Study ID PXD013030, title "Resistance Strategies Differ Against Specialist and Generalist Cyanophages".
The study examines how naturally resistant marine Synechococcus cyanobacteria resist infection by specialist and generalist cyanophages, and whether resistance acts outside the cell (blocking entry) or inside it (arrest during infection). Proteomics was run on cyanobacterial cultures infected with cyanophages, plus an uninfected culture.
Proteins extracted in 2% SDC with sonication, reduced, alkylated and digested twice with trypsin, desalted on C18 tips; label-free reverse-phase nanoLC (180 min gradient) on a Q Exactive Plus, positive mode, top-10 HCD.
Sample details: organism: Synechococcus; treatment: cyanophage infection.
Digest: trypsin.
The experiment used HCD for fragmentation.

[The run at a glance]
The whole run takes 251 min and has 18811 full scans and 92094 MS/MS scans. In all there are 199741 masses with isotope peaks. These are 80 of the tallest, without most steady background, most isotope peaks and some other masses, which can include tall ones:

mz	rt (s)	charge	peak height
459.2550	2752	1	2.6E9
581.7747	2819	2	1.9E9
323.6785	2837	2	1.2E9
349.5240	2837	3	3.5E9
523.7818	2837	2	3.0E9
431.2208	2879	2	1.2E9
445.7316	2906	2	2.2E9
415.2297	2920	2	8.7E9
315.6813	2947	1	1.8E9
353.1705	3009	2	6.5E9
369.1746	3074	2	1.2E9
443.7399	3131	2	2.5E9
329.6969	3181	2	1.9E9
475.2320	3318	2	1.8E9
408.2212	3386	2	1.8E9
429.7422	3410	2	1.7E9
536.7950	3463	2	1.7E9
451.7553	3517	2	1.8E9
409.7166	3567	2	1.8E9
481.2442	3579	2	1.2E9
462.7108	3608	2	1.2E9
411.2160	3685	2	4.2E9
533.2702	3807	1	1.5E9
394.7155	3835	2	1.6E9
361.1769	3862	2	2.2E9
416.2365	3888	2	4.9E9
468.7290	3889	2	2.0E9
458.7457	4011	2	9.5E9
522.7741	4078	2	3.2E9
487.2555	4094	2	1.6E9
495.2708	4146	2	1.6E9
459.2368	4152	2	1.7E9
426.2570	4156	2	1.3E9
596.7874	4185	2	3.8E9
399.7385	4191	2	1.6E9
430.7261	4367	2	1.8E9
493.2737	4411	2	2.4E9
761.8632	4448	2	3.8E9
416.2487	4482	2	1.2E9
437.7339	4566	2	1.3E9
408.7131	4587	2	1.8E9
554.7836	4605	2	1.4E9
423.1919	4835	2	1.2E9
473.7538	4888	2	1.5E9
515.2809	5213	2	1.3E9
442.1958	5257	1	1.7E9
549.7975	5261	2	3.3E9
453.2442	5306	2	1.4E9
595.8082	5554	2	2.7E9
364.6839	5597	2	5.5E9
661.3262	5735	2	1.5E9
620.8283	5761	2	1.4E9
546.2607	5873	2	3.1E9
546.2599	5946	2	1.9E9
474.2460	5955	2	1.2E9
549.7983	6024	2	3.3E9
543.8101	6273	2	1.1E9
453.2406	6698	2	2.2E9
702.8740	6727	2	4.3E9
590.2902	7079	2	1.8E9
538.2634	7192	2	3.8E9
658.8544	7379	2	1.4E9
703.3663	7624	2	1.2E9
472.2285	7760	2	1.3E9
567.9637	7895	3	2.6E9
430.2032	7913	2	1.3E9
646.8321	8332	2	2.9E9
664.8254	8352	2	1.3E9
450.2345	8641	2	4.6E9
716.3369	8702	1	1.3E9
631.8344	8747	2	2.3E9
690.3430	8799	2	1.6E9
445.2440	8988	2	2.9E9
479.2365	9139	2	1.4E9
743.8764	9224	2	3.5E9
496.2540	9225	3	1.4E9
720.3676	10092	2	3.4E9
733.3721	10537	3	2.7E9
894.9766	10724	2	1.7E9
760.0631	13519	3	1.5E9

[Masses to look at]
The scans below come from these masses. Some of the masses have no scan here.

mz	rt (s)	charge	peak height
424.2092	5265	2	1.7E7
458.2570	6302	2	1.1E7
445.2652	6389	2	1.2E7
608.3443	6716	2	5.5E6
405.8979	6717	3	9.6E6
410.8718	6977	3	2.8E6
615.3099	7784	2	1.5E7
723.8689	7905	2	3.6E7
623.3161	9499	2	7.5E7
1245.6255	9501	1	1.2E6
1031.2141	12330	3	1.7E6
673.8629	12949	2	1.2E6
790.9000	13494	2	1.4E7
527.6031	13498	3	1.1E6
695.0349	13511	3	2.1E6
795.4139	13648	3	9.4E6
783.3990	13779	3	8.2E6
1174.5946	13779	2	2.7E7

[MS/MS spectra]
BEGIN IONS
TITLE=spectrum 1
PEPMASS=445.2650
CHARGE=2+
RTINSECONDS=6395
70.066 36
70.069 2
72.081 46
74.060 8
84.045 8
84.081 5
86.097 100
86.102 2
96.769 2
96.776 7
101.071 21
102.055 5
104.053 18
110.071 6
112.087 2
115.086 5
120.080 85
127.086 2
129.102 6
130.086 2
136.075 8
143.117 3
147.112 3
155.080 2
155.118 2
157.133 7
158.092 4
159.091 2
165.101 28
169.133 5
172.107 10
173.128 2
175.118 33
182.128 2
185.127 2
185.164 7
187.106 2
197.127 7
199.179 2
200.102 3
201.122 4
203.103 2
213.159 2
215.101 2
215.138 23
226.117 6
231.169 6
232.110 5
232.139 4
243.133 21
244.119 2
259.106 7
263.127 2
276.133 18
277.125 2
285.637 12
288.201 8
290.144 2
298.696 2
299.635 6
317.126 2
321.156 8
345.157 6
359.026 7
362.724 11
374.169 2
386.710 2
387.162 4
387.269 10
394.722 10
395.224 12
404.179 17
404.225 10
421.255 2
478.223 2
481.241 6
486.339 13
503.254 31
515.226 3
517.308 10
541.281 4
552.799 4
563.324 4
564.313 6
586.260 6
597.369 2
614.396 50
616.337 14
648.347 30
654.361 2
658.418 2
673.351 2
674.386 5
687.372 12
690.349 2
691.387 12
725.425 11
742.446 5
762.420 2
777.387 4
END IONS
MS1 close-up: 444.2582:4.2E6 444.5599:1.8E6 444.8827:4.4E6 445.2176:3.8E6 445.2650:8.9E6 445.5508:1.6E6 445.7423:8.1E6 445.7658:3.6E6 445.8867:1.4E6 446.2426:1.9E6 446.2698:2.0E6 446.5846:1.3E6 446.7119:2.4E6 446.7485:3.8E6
Putative IDs:
#1 FQQVVIR [0.99]
Peak assignments: imm(L/I) = 86.097, imm(F) = 120.080, y5 = 614.396, imm(V) = 72.081, y1 = 175.118, b4 = 503.254, imm(Q) = 101.071, b2 = 276.133, y4 = 486.339, y6-NH3 = 725.425, y3 = 387.269, imm(Q-NH3) = 84.045, y2 = 288.201, b2-NH3 = 259.106, VI-CO internal = 185.164, y6 = 742.446, b3-NH3 = 387.162, y1-NH3 = 158.092, y5-NH3 = 597.369, imm(R-NH3) = 112.087, VI internal = 213.159

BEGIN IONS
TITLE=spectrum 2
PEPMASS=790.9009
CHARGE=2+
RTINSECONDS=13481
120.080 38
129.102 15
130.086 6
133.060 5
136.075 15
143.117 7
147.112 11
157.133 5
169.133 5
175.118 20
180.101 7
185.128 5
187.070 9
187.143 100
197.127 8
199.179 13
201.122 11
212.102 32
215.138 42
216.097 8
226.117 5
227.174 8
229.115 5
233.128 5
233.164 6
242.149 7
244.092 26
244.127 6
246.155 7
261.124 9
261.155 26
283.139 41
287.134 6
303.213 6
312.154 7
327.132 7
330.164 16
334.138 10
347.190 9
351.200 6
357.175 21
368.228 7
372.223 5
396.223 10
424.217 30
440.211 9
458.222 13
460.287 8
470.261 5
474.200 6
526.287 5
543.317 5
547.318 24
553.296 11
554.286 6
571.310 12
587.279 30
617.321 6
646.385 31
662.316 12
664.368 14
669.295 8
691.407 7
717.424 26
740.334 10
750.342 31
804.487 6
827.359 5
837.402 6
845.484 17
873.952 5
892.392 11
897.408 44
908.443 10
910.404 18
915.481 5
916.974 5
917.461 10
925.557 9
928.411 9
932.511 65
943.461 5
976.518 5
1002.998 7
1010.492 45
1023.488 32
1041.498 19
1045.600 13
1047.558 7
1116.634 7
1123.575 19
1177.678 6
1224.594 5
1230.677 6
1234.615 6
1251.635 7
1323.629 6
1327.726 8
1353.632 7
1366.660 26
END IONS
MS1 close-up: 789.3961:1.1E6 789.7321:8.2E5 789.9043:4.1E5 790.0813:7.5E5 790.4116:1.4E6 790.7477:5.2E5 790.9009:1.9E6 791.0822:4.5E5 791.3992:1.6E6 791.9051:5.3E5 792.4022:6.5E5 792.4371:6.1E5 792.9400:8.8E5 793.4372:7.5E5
Putative IDs:
#1 TLDQLLFYYYNK [0.99]
Peak assignments: a2 = 187.143, y7 = 1010.492, y6 = 897.408, b2 = 215.138, imm(F) = 120.080, y5 = 750.342, y4 = 587.279, y3 = 424.217, y10 = 1366.660, DQ internal = 244.092, y2 = 261.155, LDQ internal = 357.175, y8 = 1123.575, b3 = 330.164, y1-H2O = 129.102, imm(Y) = 136.075, LL-CO internal = 199.179, b4 = 458.222, b5 = 571.310, LD-CO internal = 201.122, b5-H2O = 553.296, y1 = 147.112, b4-H2O = 440.211, b2-H2O = 197.127, LL internal = 227.174, DQ-CO internal = 216.097, y9 = 1251.635, YY internal = 327.132, QL internal = 242.149, b3-H2O = 312.154, y9-NH3 = 1234.615, FYY internal = 474.200, y1-NH3 = 130.086, y2-NH3 = 244.127, LDQL internal = 470.261, LD internal = 229.115

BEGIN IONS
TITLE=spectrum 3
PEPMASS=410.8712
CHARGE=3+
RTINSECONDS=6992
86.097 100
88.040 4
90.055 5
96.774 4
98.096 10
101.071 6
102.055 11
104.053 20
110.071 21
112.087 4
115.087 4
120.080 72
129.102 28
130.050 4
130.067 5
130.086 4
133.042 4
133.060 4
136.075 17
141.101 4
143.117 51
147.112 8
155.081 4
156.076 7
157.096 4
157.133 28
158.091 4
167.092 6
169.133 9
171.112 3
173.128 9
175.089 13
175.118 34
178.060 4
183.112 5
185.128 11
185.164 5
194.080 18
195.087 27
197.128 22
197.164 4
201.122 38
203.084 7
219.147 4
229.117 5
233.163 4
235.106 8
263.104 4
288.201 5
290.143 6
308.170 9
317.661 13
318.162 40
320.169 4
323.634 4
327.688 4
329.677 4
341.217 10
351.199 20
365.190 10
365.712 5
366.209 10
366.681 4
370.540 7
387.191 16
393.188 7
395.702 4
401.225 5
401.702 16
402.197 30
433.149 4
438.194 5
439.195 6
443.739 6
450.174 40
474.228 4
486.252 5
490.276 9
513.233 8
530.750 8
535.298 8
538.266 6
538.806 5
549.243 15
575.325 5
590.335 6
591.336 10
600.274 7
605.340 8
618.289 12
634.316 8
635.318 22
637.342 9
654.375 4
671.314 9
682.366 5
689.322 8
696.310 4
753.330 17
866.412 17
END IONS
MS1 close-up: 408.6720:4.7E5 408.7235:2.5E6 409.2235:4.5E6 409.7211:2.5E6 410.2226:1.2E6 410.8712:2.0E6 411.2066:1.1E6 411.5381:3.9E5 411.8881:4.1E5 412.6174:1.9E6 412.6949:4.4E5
Putative IDs:
#1 [Carbamidomethyl]-IGHLGFVC[Carbamidomethyl]DR [0.40]
#2 IGH[Carbamidomethyl]LGFVC[Carbamidomethyl]DR [0.30]
#3 something unlisted [0.30]
Peak assignments under the best match: imm(L/I) = 86.097, imm(F) = 120.080, a1 = 143.117, y3 = 450.174, y1 = 175.118, imm(H) = 110.071, y6 = 753.330, y7 = 866.412, y4 = 549.243, b3 = 365.190, GHL internal = 308.170, b5 = 535.298, y9^2 = 530.750, y2 = 290.143, b6 = 682.366, y3-NH3 = 433.149, y1-NH3 = 158.091, imm(D) = 88.040, imm(C(cam)) = 133.042, y5 = 696.310, imm(R-NH3) = 112.087, b1 = 171.112

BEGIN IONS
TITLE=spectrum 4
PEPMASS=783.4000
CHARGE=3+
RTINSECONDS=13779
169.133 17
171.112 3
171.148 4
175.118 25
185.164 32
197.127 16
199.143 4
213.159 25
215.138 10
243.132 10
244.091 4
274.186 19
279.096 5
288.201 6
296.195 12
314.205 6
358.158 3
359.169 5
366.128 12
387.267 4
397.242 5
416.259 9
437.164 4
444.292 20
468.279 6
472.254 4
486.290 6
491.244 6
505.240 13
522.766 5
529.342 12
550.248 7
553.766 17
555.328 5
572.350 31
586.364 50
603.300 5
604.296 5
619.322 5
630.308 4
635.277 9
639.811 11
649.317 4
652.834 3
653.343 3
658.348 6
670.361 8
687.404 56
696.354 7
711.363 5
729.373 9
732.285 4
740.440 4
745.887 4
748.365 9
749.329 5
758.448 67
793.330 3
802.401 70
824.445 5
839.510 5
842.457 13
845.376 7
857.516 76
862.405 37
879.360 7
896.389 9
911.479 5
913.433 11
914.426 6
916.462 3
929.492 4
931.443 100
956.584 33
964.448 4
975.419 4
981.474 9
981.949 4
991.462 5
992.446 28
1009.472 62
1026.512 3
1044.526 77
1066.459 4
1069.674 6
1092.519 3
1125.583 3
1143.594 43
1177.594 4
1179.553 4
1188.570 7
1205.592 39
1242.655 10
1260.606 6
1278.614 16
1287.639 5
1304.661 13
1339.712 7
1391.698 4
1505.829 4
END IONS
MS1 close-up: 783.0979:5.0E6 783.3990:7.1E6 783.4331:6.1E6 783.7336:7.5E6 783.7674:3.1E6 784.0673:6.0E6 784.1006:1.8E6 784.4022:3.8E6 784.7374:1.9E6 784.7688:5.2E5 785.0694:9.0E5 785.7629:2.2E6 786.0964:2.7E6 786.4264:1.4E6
Putative IDs:
#1 LPNFFENFPVVLQ[Deamidated]DDQGIVR [0.99]
Peak assignments: y8 = 931.443, y9 = 1044.526, y7 = 802.401, b8 = 1009.472, y10 = 1143.594, b10 = 1205.592, b7 = 862.405, VL-CO internal = 185.164, y5 = 572.350, b8-NH3 = 992.446, y1 = 175.118, VL internal = 213.159, y4 = 444.292, y2 = 274.186, PV-CO internal = 169.133, PV internal = 197.127, b11 = 1304.661, PVV internal = 296.195, y8-H2O = 913.433, LQ[Deamidated]-CO internal = 215.138, y11 = 1242.655, LQ[Deamidated] internal = 243.132, a8 = 981.474, PNFFE internal = 635.277, b6 = 748.365, y12^2 = 670.361, b7-NH3 = 845.376, y12 = 1339.712, b10-NH3 = 1188.570, b5 = 619.322, PNF internal = 359.169, y9^2 = 522.766, b11-NH3 = 1287.639, b8-H2O = 991.462, VV internal = 199.143, y3 = 387.267, VV-CO internal = 171.148, EN internal = 244.091, a10 = 1177.594, b4 = 472.254, GI internal = 171.112, y10-H2O = 1125.583, LQ[Deamidated]D internal = 358.158, y9-H2O = 1026.512, PVVLQ[Deamidated]D internal = 653.343

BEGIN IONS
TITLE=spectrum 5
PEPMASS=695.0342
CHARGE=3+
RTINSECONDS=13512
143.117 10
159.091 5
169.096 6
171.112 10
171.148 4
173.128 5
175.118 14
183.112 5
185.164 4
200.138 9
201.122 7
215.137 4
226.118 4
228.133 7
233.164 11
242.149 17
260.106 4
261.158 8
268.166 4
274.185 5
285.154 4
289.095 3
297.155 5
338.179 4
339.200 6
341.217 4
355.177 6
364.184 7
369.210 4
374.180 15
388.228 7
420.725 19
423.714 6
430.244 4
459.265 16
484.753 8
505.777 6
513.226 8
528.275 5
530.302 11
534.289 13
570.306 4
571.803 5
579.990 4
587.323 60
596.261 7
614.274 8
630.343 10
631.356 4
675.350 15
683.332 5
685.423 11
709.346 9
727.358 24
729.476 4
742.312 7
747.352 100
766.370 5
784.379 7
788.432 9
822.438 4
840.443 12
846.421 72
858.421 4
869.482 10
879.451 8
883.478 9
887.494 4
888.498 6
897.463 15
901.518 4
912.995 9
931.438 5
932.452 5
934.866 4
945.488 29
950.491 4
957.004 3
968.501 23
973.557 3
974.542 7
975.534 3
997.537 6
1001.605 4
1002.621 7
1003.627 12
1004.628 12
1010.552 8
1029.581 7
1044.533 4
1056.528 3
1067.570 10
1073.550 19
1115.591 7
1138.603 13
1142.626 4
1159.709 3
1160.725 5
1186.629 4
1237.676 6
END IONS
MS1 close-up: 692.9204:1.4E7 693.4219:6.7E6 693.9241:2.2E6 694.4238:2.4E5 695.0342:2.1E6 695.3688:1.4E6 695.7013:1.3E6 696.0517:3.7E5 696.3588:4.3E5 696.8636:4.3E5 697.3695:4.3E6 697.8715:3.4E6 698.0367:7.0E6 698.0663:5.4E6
Putative IDs: not identified

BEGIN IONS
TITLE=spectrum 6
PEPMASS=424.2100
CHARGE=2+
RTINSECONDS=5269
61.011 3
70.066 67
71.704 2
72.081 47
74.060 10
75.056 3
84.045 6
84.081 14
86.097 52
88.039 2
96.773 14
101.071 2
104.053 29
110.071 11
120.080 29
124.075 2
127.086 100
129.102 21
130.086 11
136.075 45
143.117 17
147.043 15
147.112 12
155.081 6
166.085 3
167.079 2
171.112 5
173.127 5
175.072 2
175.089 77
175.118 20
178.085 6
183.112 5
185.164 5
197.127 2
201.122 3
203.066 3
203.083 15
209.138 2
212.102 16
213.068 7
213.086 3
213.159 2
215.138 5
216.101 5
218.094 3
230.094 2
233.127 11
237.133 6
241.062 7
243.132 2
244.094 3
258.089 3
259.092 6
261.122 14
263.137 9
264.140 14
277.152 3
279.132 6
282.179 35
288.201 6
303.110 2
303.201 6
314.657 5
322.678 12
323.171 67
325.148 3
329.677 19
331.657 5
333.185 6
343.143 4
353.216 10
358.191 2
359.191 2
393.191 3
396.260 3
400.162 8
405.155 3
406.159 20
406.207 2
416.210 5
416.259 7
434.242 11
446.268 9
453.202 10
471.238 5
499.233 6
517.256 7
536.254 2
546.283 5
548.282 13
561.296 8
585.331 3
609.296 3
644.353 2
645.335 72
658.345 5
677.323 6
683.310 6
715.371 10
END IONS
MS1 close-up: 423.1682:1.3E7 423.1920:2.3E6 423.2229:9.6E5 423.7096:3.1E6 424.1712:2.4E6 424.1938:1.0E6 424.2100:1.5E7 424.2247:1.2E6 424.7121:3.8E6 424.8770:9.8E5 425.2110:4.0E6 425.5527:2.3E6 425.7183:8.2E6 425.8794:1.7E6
Putative IDs:
#1 MGPDLSAR selected as M+1 [0.85]
#2 something unlisted [0.15]
Peak assignments: imm(P) = 70.066, imm(L/I) = 86.097, imm(M) = 104.053, y1 = 175.118, y6^2 = 329.677, y7 = 715.371, y4 = 446.268, y5 = 561.296, y3 = 333.185, y6 = 658.345, imm(D) = 88.039, y7^2 = 358.191

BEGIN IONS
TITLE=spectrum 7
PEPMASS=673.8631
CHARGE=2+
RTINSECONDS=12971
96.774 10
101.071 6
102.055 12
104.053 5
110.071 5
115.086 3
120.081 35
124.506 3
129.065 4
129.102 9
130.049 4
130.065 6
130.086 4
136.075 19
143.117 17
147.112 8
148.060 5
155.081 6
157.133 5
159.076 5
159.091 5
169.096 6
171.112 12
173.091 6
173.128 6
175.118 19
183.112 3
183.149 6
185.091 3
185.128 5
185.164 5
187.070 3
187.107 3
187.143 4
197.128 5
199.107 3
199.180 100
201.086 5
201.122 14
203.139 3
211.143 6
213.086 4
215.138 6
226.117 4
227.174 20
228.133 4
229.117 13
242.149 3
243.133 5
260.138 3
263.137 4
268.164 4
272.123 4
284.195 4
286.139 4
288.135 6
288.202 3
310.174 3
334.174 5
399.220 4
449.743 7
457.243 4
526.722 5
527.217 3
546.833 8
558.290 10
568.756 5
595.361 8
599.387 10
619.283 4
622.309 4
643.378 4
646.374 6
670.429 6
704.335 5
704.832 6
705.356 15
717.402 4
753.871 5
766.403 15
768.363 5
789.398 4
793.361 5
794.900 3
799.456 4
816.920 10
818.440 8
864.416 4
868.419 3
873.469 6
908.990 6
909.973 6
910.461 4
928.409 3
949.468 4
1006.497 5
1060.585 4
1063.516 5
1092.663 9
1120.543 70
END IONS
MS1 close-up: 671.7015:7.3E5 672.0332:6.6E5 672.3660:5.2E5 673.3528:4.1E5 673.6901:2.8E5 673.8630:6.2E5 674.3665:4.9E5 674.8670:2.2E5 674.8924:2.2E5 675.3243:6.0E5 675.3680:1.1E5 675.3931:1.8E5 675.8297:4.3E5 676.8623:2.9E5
Putative IDs:
#1 LIGGGMIFTFYK [0.70]
#2 IIGGGMIFTFYK [0.25]
Peak assignments under the best match: a2 = 199.180, y10 = 1120.543, imm(F) = 120.081, b2 = 227.174, imm(Y) = 136.075, y5 = 705.356, y4 = 558.290, y1-H2O = 129.102, y6 = 818.440, y1 = 147.112, y8 = 1006.497, y9 = 1063.516, imm(M) = 104.053, b3 = 284.195, y3 = 457.243, y1-NH3 = 130.086, IGG internal = 228.133, y2 = 310.174

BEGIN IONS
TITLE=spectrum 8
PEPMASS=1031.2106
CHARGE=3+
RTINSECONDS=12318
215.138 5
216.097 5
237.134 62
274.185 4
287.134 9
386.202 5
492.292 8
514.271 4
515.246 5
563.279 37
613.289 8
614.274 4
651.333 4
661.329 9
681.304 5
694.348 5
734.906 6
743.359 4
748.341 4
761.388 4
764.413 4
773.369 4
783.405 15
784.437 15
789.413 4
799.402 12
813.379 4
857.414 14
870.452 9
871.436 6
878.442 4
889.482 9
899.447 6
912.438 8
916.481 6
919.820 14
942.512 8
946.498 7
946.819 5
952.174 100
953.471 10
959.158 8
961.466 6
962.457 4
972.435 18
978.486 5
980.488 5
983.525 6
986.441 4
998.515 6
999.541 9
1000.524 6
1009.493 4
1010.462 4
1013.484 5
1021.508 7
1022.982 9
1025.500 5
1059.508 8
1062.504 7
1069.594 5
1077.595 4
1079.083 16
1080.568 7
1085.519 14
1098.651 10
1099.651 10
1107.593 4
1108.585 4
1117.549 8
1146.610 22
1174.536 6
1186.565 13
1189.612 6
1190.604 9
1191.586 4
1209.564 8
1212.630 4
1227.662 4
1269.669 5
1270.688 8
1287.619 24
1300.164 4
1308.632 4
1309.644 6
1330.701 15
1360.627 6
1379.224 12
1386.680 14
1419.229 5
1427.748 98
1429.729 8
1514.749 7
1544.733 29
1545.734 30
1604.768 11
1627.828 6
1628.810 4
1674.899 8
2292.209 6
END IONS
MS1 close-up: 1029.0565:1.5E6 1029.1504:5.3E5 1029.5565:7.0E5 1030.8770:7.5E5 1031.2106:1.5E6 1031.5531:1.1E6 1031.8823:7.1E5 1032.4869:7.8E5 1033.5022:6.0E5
Putative IDs:
#1 HVPPPVGDPTKPLQLQVTTLDYSDFLGR selected as M+1 [0.99]
Peak assignments: y26^2 = 1427.748, b2 = 237.134, PPPVGD internal = 563.279, y11 = 1287.619, y20^2 = 1146.610, y8 = 972.435, y24^2 = 1330.701, y7 = 857.414, y25^3 = 919.820, y12 = 1386.680, y9 = 1085.519, y10 = 1186.565, y25^2 = 1379.224, b8 = 799.402, y4 = 492.292, y13 = 1514.749, y20 = 2292.209, y17^2 = 983.525, y14 = 1627.828, y6 = 694.348, y26-NH3^2 = 1419.229, b11-NH3 = 1108.585, b24^2 = 1300.164, y15^2 = 878.442, b11-H2O = 1107.593

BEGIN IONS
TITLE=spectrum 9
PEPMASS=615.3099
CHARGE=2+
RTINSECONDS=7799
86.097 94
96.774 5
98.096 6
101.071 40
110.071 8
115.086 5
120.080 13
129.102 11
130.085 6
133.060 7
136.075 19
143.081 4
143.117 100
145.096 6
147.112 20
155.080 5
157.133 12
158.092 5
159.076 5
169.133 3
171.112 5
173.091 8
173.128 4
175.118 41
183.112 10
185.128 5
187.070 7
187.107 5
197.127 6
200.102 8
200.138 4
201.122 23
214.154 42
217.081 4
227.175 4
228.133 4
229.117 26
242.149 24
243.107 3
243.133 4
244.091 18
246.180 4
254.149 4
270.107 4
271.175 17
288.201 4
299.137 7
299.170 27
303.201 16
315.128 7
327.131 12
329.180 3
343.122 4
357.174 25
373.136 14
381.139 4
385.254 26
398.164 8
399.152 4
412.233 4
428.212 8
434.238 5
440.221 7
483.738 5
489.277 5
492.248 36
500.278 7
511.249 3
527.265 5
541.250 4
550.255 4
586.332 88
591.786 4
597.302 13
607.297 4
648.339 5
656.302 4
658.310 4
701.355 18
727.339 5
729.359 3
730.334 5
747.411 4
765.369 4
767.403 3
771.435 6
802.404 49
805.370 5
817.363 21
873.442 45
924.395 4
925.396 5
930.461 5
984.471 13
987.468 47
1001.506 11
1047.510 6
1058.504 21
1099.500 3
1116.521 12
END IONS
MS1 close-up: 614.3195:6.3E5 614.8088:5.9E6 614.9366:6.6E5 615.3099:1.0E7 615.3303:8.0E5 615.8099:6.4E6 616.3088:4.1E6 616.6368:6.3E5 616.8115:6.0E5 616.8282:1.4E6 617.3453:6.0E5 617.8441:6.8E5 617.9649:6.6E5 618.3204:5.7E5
Putative IDs:
#1 LDQATDPWGVK [0.99]
Peak assignments: imm(L/I) = 86.097, y5 = 586.332, y7 = 802.404, y8 = 873.442, imm(Q) = 101.071, y9-H2O^2 = 492.248, b2 = 229.117, b3 = 357.174, a2 = 201.122, y1 = 147.112, y6 = 701.355, y3 = 303.201, y9-NH3 = 984.471, y10 = 1116.521, y1-H2O = 129.102, y9 = 1001.506, b4 = 428.212, DQA internal = 315.128, y1-NH3 = 130.085, y4 = 489.277, y10-NH3^2 = 550.255, y2 = 246.180, b5-H2O = 511.249, y10-NH3 = 1099.500, a3 = 329.180

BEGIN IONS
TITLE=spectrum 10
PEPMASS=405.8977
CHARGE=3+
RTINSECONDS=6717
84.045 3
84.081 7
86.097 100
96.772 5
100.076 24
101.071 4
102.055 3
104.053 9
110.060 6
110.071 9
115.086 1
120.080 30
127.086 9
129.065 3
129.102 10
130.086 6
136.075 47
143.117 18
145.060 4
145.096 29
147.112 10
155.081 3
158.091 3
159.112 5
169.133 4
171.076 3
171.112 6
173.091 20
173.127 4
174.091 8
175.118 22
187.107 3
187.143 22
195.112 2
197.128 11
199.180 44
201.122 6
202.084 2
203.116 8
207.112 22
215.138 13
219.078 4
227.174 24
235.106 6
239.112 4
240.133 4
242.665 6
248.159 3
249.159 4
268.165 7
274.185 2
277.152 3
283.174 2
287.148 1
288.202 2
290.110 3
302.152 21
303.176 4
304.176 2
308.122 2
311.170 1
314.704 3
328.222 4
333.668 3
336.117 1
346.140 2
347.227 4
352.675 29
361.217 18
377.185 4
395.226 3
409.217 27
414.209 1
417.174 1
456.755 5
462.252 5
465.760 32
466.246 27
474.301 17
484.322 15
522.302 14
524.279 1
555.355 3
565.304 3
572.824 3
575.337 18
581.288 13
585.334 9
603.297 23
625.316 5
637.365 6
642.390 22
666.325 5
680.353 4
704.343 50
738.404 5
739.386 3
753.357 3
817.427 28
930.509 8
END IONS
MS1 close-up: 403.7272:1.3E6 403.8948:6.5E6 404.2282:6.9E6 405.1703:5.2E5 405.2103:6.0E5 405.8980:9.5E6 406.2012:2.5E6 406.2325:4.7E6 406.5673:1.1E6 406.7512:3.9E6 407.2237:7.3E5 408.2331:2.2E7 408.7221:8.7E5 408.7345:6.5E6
Putative IDs:
#1 ATLLITHYQR [0.85]
#2 ATILITHYQR [0.15]
Peak assignments under the best match: imm(L/I) = 86.097, y5 = 704.343, imm(Y) = 136.075, LL-CO internal = 199.180, y7^2 = 465.760, a2 = 145.096, y5^2 = 352.675, y6 = 817.427, y6^2 = 409.217, LL internal = 227.174, y4 = 603.297, y1 = 175.118, TL-CO internal = 187.143, y4^2 = 302.152, b2 = 173.091, y8^2 = 522.302, TL internal = 215.138, TL-H2O internal = 197.128, imm(H) = 110.071, y7 = 930.509, b3-H2O = 268.165, y7-H2O^2 = 456.755, y2 = 303.176, TH internal = 239.112, imm(Q) = 101.071, TLL internal = 328.222, b2-H2O = 155.081, imm(Q-NH3) = 84.045, y9^2 = 572.824, y1-NH3 = 158.091

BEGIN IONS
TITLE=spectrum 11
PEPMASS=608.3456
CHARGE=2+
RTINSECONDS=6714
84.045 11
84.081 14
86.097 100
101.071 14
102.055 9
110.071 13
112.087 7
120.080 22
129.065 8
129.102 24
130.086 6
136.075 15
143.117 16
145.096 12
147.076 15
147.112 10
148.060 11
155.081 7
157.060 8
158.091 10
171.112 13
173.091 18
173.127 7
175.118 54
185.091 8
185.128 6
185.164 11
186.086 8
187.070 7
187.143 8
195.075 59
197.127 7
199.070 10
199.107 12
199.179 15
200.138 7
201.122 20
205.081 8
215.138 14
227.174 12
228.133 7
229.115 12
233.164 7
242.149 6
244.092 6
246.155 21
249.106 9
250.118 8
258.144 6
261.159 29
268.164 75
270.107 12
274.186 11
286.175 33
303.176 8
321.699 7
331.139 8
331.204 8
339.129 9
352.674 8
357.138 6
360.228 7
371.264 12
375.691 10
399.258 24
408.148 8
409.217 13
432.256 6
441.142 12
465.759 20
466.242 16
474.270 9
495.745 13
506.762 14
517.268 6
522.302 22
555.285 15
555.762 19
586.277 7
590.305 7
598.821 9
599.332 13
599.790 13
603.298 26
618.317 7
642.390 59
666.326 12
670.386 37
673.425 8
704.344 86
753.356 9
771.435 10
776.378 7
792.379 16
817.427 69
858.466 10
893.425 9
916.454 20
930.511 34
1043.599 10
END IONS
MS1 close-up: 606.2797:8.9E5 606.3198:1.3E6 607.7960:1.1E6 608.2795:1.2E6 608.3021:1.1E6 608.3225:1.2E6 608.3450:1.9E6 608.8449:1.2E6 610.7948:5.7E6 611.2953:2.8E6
Same neutral mass as scan 10, in a different charge state and at about the same time. Recurring here: that scan's y4, y5, y5^2, y6, y6^2, y7, y7^2 and y8^2.
Putative IDs:
#1 ATLLITHYQR [0.85]
#2 ATILITHYQR [0.15]
Peak assignments under the best match: imm(L/I) = 86.097, y5 = 704.344, b3-H2O = 268.164, y6 = 817.427, y1 = 175.118, y7 = 930.511, b3 = 286.175, y4 = 603.298, b4 = 399.258, y8^2 = 522.302, y7^2 = 465.759, b2 = 173.091, y3 = 466.242, imm(Y) = 136.075, LL-CO internal = 199.179, TL internal = 215.138, imm(Q) = 101.071, precursor-H2O^2 = 599.332, y6^2 = 409.217, imm(H) = 110.071, a4 = 371.264, LL internal = 227.174, a2 = 145.096, imm(Q-NH3) = 84.045, y8 = 1043.599, y1-NH3 = 158.091, TL-CO internal = 187.143, y2 = 303.176, y5^2 = 352.674, b2-H2O = 155.081, TL-H2O internal = 197.127, imm(R-NH3) = 112.087

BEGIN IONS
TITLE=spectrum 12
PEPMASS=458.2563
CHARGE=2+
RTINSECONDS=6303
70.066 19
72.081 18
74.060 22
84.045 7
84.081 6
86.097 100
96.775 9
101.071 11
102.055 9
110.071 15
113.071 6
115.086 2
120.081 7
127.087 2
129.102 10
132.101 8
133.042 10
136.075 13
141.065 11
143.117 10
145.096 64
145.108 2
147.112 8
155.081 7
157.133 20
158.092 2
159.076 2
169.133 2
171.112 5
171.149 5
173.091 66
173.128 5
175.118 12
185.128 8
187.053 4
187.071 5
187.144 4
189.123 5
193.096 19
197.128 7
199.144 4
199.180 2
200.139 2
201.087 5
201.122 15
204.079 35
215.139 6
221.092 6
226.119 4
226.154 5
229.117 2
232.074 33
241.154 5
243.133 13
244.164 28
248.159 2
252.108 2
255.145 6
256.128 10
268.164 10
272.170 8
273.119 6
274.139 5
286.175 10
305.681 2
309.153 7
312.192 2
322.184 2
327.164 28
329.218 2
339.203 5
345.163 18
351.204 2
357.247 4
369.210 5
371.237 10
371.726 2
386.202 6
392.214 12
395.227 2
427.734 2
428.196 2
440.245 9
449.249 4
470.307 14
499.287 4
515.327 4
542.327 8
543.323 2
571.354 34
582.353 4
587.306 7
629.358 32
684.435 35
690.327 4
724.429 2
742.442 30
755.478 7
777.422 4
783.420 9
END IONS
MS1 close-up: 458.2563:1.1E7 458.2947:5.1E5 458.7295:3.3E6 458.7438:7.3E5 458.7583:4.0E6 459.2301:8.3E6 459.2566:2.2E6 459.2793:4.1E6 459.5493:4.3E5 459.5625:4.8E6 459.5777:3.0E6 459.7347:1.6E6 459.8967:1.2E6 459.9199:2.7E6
Putative IDs:
#1 C[Carbamidomethyl]ALTVVPR [0.99]
Peak assignments: imm(L/I) = 86.097, a2 = 204.079, y6 = 684.435, y5 = 571.354, b2 = 232.074, imm(T) = 74.060, imm(P) = 70.066, imm(V) = 72.081, y4 = 470.307, y1 = 175.118, a1 = 133.042, ALT-H2O internal = 268.164, y3 = 371.237, ALT internal = 286.175, y2 = 272.170, y7 = 755.478, y2-NH3 = 255.145, precursor-H2O^2 = 449.249, b4-H2O = 428.196, y1-NH3 = 158.092

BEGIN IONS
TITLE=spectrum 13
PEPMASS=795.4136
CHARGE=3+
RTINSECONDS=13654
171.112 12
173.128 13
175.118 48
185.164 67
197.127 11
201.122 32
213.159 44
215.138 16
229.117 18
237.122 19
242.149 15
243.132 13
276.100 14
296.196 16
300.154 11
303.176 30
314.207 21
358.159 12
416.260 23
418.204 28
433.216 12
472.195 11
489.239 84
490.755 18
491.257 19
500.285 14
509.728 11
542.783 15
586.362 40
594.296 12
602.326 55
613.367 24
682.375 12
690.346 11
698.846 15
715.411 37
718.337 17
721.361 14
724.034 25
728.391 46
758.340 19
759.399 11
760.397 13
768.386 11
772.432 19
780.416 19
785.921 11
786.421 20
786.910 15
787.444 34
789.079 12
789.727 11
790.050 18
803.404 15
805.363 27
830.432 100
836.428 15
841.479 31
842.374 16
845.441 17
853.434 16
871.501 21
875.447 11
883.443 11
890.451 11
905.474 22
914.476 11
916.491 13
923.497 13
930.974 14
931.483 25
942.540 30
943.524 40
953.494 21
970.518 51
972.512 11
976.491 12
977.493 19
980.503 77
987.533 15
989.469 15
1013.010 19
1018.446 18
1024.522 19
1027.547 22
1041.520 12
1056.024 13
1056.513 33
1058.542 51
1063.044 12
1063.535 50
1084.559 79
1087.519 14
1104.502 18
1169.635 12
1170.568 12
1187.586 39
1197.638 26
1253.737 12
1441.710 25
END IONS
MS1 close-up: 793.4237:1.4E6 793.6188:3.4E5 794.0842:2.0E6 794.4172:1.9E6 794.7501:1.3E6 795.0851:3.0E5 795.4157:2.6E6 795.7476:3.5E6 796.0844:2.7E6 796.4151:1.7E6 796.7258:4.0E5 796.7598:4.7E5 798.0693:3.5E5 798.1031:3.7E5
Putative IDs:
#1 RTEILDLEGGLEDIDLIANER [0.99]
Peak assignments: y7 = 830.432, y4 = 489.239, b10 = 1084.559, y5 = 602.326, b8 = 970.518, y9 = 1058.542, y1 = 175.118, b6 = 728.391, y8 = 943.524, y10 = 1187.586, y6 = 715.411, b7 = 841.479, y3 = 418.204, b11 = 1197.638, b13 = 1441.710, b5 = 613.367, b9 = 1027.547, b8-NH3 = 953.494, y13-H2O^2 = 698.846, b10^2 = 542.783, b4 = 500.285, b13^2 = 721.361, y10^2 = 594.296, y10-NH3 = 1170.568, y9-NH3 = 1041.520, DLE internal = 358.159, precursor-NH3^3 = 789.727, b16-NH3^2 = 883.443, LEG internal = 300.154

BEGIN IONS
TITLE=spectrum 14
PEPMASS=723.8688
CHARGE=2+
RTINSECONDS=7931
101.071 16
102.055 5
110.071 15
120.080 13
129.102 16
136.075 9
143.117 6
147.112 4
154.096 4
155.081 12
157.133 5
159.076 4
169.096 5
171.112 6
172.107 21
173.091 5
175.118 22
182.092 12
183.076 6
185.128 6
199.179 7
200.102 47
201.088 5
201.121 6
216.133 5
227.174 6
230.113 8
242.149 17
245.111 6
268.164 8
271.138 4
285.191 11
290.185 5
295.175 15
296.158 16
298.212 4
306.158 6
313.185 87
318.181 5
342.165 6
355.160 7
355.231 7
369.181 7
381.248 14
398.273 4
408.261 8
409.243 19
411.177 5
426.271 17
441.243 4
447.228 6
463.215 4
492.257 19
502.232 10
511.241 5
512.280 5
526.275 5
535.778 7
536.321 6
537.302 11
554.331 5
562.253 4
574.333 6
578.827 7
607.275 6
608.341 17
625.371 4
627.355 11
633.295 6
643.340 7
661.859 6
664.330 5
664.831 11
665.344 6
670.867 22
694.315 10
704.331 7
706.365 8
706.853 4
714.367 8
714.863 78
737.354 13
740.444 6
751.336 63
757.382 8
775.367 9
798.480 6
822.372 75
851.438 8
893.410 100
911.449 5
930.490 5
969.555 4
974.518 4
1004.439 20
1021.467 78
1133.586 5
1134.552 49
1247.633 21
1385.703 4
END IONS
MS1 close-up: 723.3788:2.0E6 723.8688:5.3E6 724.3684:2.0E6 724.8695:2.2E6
Putative IDs: none found

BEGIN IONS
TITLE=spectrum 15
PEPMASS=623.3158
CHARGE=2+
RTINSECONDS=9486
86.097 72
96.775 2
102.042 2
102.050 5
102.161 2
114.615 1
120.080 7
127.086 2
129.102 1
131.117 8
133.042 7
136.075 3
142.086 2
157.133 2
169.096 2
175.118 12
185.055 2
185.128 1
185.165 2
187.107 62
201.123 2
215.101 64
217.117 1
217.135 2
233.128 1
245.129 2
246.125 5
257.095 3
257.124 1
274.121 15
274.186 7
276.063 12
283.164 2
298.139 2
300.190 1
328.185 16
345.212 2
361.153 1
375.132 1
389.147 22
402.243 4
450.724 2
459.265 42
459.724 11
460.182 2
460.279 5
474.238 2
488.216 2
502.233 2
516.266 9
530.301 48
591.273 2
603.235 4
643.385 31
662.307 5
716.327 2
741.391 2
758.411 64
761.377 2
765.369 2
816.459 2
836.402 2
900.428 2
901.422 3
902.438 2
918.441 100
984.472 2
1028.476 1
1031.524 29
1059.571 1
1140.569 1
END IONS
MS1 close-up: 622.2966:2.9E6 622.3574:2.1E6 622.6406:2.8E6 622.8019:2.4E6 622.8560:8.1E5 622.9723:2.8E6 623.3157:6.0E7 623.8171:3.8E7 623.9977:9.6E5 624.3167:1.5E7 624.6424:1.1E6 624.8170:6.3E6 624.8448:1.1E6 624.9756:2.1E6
Putative IDs:
#1 DVIC[Carbamidomethyl]DLAGQVR [0.99]
Peak assignments: y8 = 918.441, imm(L/I) = 86.097, y7 = 758.411, b2 = 215.101, a2 = 187.107, y5 = 530.301, y4 = 459.265, y6 = 643.385, y9 = 1031.524, IC[Carbamidomethyl]D internal = 389.147, b3 = 328.185, IC[Carbamidomethyl] internal = 274.121, y1 = 175.118, C[Carbamidomethyl]D internal = 276.063, y8^2 = 459.724, y9^2 = 516.266, y2 = 274.186, imm(C(cam)) = 133.042, IC[Carbamidomethyl]-CO internal = 246.125, b5 = 603.235, y3 = 402.243, y8-NH3 = 901.422, LA-CO internal = 157.133, IC[Carbamidomethyl]DL internal = 502.233, y8-H2O = 900.428, b4 = 488.216, C[Carbamidomethyl]DLA internal = 460.182, b6 = 716.327, y8-H2O^2 = 450.724, y7-NH3 = 741.391, AGQ internal = 257.124, LA internal = 185.128, a3 = 300.190

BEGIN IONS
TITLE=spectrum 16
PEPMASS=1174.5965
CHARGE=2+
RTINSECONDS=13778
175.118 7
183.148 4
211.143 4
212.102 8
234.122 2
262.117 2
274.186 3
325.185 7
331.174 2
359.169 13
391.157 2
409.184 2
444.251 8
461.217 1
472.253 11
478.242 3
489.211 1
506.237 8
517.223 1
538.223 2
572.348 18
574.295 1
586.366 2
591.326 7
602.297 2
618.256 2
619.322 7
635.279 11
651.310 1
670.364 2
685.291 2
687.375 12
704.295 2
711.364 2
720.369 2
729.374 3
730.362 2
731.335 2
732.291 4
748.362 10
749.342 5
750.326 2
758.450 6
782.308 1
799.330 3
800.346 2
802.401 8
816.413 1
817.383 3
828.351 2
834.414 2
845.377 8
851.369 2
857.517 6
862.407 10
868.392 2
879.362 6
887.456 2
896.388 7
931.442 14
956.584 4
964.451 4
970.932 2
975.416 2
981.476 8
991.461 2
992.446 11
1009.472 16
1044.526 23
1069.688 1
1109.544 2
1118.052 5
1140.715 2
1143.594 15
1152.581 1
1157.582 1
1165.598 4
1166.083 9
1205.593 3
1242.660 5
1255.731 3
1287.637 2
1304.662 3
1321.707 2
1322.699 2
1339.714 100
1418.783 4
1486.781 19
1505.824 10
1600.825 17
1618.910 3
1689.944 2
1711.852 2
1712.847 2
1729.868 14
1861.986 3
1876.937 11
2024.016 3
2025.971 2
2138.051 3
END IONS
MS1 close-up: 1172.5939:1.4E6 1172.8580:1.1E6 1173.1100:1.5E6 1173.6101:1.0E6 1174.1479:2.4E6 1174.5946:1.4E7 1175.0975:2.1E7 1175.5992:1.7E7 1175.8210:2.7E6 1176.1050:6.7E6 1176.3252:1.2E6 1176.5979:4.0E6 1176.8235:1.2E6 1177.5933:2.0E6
The same neutral mass as scan 4, at another charge and at about the same time. Recurring here: scan 4's y5, y7, y8, y9, y10, y11, y12 and y12^2.
Putative IDs:
#1 LPNFFENFPVVLQ[Deamidated]DDQGIVR [0.99]
Peak assignments: y12 = 1339.714, y9 = 1044.526, y13 = 1486.781, y5 = 572.348, y14 = 1600.825, b8 = 1009.472, y10 = 1143.594, y15 = 1729.868, y8 = 931.442, PNF internal = 359.169, y6 = 687.375, PNFFE internal = 635.279, b8-NH3 = 992.446, y16 = 1876.937, b4 = 472.253, b6 = 748.362, b7 = 862.407, precursor-NH3^2 = 1166.083, y7 = 802.401, b7-NH3 = 845.377, PN internal = 212.102, PNFF internal = 506.237, a8 = 981.476, b5 = 619.322, y1 = 175.118, b3 = 325.185, a5 = 591.326, y19^2 = 1118.052, y11 = 1242.660, b2 = 211.143, precursor-H2O^2 = 1165.598, a2 = 183.148, y2 = 274.186, y17 = 2024.016, b11 = 1304.662, y18 = 2138.051, b10 = 1205.593, NFFE internal = 538.223, a6 = 720.369, b5-NH3 = 602.297, b6-NH3 = 731.335, b8-H2O = 991.461, a7 = 834.414, FEN internal = 391.157, y19-NH3^2 = 1109.544, y12-NH3 = 1322.699, y15-NH3 = 1712.847, NF internal = 262.117, y12-H2O = 1321.707, NFF internal = 409.184, y12^2 = 670.364, y15-H2O = 1711.852, NF-CO internal = 234.122, b11-NH3 = 1287.637

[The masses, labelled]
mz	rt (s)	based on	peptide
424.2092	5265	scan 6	MGPDLSAR selected as M+1
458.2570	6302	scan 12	C[Carbamidomethyl]ALTVVPR
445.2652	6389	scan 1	FQQVVIR
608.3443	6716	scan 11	ATLLITHYQR
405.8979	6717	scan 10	ATLLITHYQR
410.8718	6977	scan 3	[Carbamidomethyl]-IGHLGFVC[Carbamidomethyl]DR (only a guess)
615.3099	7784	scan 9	LDQATDPWGVK
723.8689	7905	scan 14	unassigned
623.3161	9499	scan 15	DVIC[Carbamidomethyl]DLAGQVR
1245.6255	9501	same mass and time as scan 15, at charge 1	DVIC[Carbamidomethyl]DLAGQVR
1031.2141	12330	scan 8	HVPPPVGDPTKPLQLQVTTLDYSDFLGR selected as M+1
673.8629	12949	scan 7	LIGGGMIFTFYK (I or L uncertain)
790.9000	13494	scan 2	TLDQLLFYYYNK
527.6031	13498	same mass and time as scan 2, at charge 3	TLDQLLFYYYNK
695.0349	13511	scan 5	unassigned
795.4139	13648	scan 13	RTEILDLEGGLEDIDLIANER
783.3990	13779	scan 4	LPNFFENFPVVLQ[Deamidated]DDQGIVR
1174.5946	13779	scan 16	LPNFFENFPVVLQ[Deamidated]DDQGIVR